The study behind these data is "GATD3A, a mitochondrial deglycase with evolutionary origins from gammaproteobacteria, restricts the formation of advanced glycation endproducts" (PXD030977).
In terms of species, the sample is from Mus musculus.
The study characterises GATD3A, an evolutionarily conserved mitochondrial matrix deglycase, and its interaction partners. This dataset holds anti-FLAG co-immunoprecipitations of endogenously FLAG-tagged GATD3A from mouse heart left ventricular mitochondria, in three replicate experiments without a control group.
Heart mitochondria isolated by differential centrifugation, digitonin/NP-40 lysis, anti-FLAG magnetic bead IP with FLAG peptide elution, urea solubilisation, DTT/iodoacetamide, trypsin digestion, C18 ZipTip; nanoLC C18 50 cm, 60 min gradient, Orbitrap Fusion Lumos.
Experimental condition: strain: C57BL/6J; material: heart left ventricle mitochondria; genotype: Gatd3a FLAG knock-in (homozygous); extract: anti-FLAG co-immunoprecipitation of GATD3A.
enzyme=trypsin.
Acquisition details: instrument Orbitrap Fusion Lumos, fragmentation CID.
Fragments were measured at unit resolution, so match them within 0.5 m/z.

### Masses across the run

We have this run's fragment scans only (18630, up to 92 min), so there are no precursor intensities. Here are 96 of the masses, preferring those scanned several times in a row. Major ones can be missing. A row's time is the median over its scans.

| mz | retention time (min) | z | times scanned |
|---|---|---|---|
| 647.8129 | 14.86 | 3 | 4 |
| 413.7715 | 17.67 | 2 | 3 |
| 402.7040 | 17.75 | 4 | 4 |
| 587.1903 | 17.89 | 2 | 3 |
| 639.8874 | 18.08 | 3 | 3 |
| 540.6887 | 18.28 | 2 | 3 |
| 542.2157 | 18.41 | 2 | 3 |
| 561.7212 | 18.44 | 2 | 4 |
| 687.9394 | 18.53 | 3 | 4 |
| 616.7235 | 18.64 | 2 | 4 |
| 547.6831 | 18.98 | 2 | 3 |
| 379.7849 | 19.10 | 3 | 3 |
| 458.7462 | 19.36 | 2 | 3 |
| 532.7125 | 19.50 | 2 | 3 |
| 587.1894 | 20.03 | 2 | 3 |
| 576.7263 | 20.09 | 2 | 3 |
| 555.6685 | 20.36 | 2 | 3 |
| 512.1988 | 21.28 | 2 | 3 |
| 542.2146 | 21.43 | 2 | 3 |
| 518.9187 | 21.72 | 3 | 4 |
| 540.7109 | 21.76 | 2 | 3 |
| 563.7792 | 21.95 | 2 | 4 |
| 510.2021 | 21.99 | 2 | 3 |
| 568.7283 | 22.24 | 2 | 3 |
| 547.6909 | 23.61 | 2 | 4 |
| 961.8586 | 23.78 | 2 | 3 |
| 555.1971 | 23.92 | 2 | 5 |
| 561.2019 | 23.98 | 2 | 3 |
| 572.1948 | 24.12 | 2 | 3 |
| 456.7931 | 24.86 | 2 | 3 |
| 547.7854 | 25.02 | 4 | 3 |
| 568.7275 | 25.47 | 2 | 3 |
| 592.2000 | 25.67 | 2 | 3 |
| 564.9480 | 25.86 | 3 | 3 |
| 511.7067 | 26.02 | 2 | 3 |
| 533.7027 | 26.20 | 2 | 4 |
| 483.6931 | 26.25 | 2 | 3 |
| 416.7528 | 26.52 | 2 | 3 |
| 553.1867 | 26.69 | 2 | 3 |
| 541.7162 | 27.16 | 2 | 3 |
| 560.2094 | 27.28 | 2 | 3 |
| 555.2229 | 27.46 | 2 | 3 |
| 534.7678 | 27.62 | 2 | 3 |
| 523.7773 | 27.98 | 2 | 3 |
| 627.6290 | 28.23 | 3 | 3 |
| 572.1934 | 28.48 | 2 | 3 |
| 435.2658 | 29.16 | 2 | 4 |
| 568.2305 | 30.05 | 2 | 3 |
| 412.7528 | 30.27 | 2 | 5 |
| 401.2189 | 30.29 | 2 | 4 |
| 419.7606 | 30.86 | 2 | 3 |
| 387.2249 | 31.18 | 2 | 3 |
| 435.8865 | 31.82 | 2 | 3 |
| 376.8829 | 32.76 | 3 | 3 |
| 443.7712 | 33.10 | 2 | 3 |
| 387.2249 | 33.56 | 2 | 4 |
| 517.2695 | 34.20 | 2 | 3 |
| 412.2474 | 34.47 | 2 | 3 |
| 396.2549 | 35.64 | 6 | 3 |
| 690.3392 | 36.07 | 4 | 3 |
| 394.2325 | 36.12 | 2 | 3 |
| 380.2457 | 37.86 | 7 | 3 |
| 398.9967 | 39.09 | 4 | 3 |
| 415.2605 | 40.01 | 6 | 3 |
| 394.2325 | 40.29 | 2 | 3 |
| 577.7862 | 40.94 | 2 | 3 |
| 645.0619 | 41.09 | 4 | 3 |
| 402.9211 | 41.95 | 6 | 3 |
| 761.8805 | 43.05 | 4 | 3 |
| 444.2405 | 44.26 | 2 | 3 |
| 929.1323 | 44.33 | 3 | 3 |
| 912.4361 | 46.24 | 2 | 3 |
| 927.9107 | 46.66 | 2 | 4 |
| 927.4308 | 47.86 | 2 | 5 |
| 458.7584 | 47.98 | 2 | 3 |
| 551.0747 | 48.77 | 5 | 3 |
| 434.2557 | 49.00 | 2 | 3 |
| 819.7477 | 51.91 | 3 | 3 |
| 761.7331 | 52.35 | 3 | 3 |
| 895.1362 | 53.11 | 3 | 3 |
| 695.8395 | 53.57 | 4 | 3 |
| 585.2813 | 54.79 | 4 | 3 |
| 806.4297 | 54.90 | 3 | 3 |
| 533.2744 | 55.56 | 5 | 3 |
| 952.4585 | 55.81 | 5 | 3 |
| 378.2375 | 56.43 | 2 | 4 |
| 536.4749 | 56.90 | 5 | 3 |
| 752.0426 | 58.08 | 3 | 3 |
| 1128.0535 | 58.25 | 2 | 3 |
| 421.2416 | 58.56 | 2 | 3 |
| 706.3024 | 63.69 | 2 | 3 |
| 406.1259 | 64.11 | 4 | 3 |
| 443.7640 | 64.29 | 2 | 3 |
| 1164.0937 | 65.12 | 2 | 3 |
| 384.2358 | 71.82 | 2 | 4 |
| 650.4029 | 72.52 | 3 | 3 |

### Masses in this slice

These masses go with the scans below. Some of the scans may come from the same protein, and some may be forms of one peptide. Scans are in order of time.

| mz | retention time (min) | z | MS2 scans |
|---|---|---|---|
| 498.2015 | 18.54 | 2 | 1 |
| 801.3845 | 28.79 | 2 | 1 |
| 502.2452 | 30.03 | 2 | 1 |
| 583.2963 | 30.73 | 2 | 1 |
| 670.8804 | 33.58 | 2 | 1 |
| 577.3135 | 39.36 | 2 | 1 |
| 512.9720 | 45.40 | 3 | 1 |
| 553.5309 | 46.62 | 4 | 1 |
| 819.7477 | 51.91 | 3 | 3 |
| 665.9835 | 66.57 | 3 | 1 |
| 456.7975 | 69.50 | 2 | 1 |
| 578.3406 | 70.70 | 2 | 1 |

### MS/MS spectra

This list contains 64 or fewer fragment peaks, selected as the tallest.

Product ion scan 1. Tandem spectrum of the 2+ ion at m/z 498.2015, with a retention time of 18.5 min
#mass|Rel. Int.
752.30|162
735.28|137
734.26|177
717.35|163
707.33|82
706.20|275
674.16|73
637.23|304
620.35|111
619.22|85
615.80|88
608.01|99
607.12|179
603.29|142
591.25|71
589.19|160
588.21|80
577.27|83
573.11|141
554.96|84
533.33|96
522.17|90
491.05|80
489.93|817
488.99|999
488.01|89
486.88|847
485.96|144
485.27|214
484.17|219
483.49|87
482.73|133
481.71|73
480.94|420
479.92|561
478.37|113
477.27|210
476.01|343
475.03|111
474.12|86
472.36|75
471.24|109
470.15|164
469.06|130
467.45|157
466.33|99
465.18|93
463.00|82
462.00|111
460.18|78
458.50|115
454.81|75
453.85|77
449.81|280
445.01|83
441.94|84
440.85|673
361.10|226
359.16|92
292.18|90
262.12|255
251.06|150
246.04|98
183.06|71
Peak labels:
  262.12 y2
  607.12 y5
  619.22 b5
  734.26 b6
  359.16 y3-H2O
  361.10 a3
  591.25 a5
  488.99 precursor-H2O 2+
Assignment: [Carbamyl]-FPTDDDDK (very low, 30%)
Protein: Trypsin (P00761, Sus scrofa), a common contaminant, if the peptide is right

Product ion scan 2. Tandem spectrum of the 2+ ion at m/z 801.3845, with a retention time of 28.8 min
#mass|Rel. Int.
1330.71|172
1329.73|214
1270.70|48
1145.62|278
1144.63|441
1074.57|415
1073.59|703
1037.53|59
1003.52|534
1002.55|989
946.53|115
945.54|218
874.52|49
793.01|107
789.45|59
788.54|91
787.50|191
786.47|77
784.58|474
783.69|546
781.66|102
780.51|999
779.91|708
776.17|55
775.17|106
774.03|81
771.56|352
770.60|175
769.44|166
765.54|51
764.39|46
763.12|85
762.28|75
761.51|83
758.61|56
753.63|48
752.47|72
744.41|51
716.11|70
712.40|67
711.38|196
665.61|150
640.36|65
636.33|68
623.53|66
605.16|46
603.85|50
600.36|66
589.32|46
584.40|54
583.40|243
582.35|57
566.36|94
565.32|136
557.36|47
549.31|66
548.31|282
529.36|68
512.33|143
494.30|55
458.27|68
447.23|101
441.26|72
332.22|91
Peak labels:
  332.22 y3
  447.23 y4
  548.31 y5
  711.38 y6
  945.54 y8
  1002.55 y9
  1073.59 y10
  1144.63 y11
  1329.73 y13
  665.61 y13 2+
  716.11 y14 2+
  458.27 b4
  529.36 b5
  600.36 b6
  1270.70 b12
  441.26 b4-NH3
  512.33 b5-NH3
  582.35 b6-H2O
  583.40 b6-NH3
  640.36 b7-NH3
  786.47 b8-H2O
  787.50 b8-NH3
  874.52 b9-NH3
  1037.53 b10-NH3
  549.31 y5 M+1
  584.40 b6-NH3 M+1
  712.40 y6 M+1
  788.54 b8-NH3 M+1
  946.53 y8 M+1
  1003.52 y9 M+1
  1074.57 y10 M+1
  1145.62 y11 M+1
  1330.71 y13 M+1
Assignment: [Carbamyl]-KTGQAAGFSYTDANK (high, 85%)
Protein: Cytochrome c, somatic (Cycs, P62897)

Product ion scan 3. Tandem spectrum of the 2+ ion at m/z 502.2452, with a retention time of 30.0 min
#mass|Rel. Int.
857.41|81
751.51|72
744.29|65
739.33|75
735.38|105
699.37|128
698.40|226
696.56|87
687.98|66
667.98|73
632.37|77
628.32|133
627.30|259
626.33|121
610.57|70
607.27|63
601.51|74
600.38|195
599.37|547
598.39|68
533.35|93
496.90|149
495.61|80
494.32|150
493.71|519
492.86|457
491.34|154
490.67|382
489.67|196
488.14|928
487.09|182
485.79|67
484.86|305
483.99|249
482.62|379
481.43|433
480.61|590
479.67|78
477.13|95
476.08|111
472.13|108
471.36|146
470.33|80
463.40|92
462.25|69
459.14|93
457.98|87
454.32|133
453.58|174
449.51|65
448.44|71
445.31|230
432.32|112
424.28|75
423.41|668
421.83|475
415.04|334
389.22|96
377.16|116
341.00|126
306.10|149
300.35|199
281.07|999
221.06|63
Peak labels:
  627.30 y5
  698.40 y6
  423.41 y7 2+
  306.10 b2
  377.16 b3
  607.27 b5
  744.29 b6
  857.41 b7
  488.14 b4-H2O
  492.86 precursor-H2O 2+
  628.32 y5 M+1
  699.37 y6 M+1
Assignment: [Carbamyl]-DFAETHIK (very low, 30%)
Protein: Leucine-rich PPR motif-containing protein, mitochondrial (Lrpprc, Q6PB66), if the peptide is right

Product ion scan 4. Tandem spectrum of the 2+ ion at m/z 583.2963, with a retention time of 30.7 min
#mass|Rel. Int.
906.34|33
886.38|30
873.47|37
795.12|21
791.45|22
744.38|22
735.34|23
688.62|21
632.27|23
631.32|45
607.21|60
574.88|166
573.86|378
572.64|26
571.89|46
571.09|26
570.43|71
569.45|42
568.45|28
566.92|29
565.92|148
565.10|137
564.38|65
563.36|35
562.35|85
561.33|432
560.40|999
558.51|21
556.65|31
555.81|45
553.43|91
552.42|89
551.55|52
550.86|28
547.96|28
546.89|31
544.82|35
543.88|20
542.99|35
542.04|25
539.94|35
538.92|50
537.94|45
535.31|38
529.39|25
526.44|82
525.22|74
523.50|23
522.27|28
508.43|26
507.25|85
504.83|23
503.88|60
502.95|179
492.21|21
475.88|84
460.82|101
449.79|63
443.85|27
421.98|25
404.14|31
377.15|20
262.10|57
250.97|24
Peak labels:
  631.32 y6
  873.47 y8
  535.31 b4
  507.25 a4
  573.86 precursor-H2O 2+
  632.27 y6 M+1
Assignment: YEELQVTAGR (high, 90%)
Protein: Keratin, type II cytoskeletal 6A (KRT6A, P02538, Homo sapiens) (or a close relative), a common contaminant

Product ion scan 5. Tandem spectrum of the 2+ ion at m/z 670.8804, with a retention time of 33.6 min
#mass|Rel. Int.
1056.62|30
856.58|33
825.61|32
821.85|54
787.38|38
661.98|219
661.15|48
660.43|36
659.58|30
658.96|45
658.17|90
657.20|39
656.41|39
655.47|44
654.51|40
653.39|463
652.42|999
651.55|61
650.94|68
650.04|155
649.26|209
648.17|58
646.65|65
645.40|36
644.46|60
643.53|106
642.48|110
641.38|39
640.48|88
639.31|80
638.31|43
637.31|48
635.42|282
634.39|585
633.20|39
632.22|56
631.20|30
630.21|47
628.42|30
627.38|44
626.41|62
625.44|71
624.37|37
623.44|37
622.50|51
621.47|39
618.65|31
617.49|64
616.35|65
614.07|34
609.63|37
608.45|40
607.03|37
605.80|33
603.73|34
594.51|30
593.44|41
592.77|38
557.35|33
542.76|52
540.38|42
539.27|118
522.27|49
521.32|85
Peak labels: none
Assignment: none found

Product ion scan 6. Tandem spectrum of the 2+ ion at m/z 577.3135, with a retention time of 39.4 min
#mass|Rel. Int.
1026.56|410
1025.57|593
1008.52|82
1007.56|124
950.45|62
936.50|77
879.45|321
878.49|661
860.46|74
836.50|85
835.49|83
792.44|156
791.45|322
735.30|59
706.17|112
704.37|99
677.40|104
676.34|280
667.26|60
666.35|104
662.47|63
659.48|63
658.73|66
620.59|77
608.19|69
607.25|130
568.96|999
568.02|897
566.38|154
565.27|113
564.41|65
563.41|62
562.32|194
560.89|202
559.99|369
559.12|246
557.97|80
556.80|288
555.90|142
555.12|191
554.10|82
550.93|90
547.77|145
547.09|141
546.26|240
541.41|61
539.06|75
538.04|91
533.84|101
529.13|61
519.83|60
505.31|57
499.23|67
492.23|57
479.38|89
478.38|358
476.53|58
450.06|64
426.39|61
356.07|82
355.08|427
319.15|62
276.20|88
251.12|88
Peak labels:
  478.38 y4
  791.45 y7
  878.49 y8
  1025.57 y9
  276.20 b2
  676.34 b6
  936.50 b8
  1007.56 b9
  860.46 y8-H2O
  659.48 b6-NH3
  568.02 precursor-H2O 2+
  479.38 y4 M+1
  792.44 y7 M+1
  879.45 y8 M+1
  1026.56 y9 M+1
Assignment: KFSPTDFLAK (high, 90%)
Protein: Leucine-rich PPR motif-containing protein, mitochondrial (Lrpprc, Q6PB66)

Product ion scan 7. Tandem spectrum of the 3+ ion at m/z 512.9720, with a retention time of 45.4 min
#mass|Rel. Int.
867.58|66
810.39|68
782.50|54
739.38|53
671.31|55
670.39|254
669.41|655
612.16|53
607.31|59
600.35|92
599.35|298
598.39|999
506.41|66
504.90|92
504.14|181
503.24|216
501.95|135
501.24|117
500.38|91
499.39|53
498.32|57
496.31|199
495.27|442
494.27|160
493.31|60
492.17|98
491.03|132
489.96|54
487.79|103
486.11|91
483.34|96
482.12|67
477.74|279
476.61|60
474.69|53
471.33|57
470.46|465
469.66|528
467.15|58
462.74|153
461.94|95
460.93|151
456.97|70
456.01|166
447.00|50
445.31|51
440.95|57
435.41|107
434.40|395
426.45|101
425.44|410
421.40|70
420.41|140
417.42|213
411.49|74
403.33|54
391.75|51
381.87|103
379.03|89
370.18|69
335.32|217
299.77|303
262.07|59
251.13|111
Peak labels:
  598.39 y5
  299.77 y5 2+
  867.58 y7
  434.40 y7 2+
  491.03 y8 2+
  370.18 b3
  669.41 b5
  335.32 b5 2+
  782.50 b6
  391.75 b6 2+
  469.66 b7 2+
  425.44 y7-H2O 2+
  460.93 b7-H2O 2+
  599.35 y5 M+1
  670.39 b5 M+1
Assignment: IKQWILRAQSHR via the M+1 peak (moderate, 65%)
Protein: Ankyrin repeat and ubiquitin domain containing 1 (Ankub1, A0A5F8MPK3), if the peptide is right

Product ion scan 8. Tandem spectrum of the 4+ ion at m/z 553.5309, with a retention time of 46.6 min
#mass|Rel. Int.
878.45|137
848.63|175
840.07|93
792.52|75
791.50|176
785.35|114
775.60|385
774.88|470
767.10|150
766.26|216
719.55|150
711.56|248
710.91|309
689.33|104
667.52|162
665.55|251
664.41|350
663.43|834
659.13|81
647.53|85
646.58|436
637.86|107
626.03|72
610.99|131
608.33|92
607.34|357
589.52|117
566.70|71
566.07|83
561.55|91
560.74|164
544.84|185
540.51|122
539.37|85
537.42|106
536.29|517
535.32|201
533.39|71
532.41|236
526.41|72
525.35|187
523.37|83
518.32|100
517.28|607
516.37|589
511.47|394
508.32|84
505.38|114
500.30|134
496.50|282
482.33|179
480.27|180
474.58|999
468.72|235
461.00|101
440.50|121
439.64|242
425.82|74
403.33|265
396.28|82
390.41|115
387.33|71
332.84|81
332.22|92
Peak labels:
  403.33 y4
  516.37 y5
  663.43 y6
  791.50 y7
  610.99 y11 2+
  667.52 y12 2+
  390.41 b7 2+
  878.45 b8
  496.50 b9 2+
  560.74 b10 2+
  589.52 b11 2+
  646.58 b12 2+
  710.91 b13 2+
  848.63 b15 2+
  774.88 b14 2+ or y14 2+
  792.52 y7 M+1
Assignment: LGEHNIDVLEGNEQFINAAK (very high, 99%)
Protein: Trypsin (P00761, Sus scrofa), a common contaminant

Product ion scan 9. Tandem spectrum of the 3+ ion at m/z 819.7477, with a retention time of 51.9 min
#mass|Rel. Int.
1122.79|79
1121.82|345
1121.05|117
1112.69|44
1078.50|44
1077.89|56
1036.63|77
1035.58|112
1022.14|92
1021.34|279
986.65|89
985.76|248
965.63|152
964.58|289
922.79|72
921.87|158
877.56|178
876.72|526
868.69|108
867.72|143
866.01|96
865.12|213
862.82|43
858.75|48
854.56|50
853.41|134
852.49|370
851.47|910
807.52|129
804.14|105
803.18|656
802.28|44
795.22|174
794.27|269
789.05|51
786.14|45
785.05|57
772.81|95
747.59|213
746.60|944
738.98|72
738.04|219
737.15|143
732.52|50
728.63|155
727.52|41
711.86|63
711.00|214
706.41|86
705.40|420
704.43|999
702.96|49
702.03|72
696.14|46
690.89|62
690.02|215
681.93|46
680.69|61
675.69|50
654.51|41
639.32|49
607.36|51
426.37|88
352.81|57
Peak labels: none
Assignment: unknown

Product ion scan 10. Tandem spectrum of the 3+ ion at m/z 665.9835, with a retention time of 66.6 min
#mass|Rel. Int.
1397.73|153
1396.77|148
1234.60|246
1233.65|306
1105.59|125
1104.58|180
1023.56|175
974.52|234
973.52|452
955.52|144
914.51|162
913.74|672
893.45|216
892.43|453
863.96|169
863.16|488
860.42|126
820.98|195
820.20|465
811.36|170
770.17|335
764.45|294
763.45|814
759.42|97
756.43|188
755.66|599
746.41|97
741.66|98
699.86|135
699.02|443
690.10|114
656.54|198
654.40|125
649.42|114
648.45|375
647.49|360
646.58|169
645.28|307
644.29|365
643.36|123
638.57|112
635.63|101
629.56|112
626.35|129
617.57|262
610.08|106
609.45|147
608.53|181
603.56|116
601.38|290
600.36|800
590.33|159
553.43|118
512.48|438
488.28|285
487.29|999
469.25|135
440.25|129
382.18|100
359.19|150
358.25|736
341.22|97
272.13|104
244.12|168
Peak labels:
  358.25 y3
  487.29 y4
  600.36 y5
  763.45 y6
  892.43 y7
  1023.56 y8
  512.48 y8 2+
  741.66 y12 2+
  770.17 y13 2+
  863.16 y14 2+
  913.74 y15 2+
  272.13 b3
  644.29 b6
  759.42 b7
  860.42 b8
  973.52 b9
  1104.58 b10
  1233.65 b11
  617.57 b11 2+
  1396.77 b12
  699.02 b12 2+
  755.66 b13 2+
  820.20 b14 2+
  341.22 y3-NH3
  469.25 y4-H2O
  440.25 b4-H2O
  626.35 b6-H2O
  955.52 b9-H2O
  608.53 b11-H2O 2+
  244.12 y2 or a3
  746.41 y6-NH3 or b13-H2O 2+
  359.19 y3 M+1
  488.28 y4 M+1
  601.38 y5 M+1
  764.45 y6 M+1
  893.45 y7 M+1
  974.52 b9 M+1
  1105.59 b10 M+1
  1234.60 b11 M+1
  1397.73 b12 M+1
Assignment: GITWGEDTLMEYLENPK (very high, 99%)
Protein: Cytochrome c, somatic (Cycs, P62897)

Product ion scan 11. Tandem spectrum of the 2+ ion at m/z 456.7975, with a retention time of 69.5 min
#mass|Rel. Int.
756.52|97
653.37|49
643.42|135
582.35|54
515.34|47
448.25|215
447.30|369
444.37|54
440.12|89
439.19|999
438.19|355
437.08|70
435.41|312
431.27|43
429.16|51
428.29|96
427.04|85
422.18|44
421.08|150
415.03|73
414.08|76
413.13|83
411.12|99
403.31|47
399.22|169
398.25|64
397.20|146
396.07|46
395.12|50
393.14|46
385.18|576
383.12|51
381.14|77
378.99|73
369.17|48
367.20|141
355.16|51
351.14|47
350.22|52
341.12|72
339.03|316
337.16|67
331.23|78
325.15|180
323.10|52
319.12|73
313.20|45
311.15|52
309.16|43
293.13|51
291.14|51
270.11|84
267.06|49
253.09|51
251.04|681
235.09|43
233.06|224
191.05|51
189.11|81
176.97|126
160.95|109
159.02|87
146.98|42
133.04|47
Peak labels:
  146.98 y1
  331.23 y3
  444.37 y4
  515.34 y5
  643.42 y6
  756.52 y7
  270.11 b2
  582.35 b5
  653.37 b6
  313.20 y3-H2O
  381.14 b3-NH3
  447.30 precursor-H2O 2+
Assignment: [Carbamyl]-LIQALALK (low, 40%)
Protein: Leucine-rich PPR motif-containing protein, mitochondrial (Lrpprc, Q6PB66), if the peptide is right

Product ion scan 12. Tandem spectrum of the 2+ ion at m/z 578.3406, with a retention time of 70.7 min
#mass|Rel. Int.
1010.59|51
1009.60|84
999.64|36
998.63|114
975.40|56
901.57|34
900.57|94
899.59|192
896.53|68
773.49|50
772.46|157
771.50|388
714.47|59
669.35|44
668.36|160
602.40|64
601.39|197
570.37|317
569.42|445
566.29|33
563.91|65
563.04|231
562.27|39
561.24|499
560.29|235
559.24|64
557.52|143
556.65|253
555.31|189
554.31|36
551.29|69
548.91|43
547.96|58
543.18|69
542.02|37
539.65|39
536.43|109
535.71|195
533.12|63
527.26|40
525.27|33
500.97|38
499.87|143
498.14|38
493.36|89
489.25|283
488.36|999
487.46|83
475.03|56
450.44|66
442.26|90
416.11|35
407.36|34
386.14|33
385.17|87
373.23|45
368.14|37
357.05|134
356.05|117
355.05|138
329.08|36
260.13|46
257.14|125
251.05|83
Peak labels:
  260.13 y2
  373.23 y3
  488.36 y4
  601.39 y5
  714.47 y6
  771.50 y7
  899.59 y8
  450.44 y8 2+
  998.63 y9
  499.87 y9 2+
  257.14 b2
  385.17 b3
  442.26 b4
  555.31 b5
  668.36 b6
  896.53 b8
  1009.60 b9
  368.14 b3-NH3
  527.26 a5
  569.42 precursor-H2O 2+
  489.25 y4 M+1
  602.40 y5 M+1
  669.35 b6 M+1
  772.46 y7 M+1
  900.57 y8 M+1
  999.64 y9 M+1
  1010.59 b9 M+1
Assignment: [Carbamyl]-NVQGIIDILK (high, 90%)
Protein: Leucine-rich PPR motif-containing protein, mitochondrial (Lrpprc, Q6PB66)

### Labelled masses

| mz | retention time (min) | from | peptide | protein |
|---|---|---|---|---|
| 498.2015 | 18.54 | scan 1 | [Carbamyl]-FPTDDDDK (only a guess) | Trypsin (P00761) of Sus scrofa, a contaminant, if the peptide is right |
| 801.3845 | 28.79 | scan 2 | [Carbamyl]-KTGQAAGFSYTDANK | Cycs |
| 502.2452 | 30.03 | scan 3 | [Carbamyl]-DFAETHIK (only a guess) | Lrpprc, if the peptide is right |
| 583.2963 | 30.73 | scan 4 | YEELQVTAGR | KRT6A of Homo sapiens (or a close relative), a contaminant |
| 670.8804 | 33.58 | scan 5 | unassigned | - |
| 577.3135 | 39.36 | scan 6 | KFSPTDFLAK | Lrpprc |
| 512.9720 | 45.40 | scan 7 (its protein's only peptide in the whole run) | IKQWILRAQSHR via the M+1 peak (uncertain) | Ankub1, if the peptide is right (rests on one peptide) |
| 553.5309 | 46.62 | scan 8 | LGEHNIDVLEGNEQFINAAK | Trypsin (P00761) of Sus scrofa, a contaminant |
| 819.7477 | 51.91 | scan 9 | unassigned | - |
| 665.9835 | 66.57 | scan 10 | GITWGEDTLMEYLENPK | Cycs |
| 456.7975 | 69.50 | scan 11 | [Carbamyl]-LIQALALK (only a guess) | Lrpprc, if the peptide is right |
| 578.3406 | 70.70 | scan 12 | [Carbamyl]-NVQGIIDILK | Lrpprc |

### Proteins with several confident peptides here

- Scans 2 and 10: 2 peptides of Cytochrome c, somatic (Cycs, P62897). These scans cover residues 40-54 and 57-73 of its 105 residues.
- Scans 6 and 12: 2 peptides of Leucine-rich PPR motif-containing protein, mitochondrial (Lrpprc, Q6PB66). These scans cover residues 177-186 and 453-462 of its 1392 residues. Scans 3 and 11 may belong here too.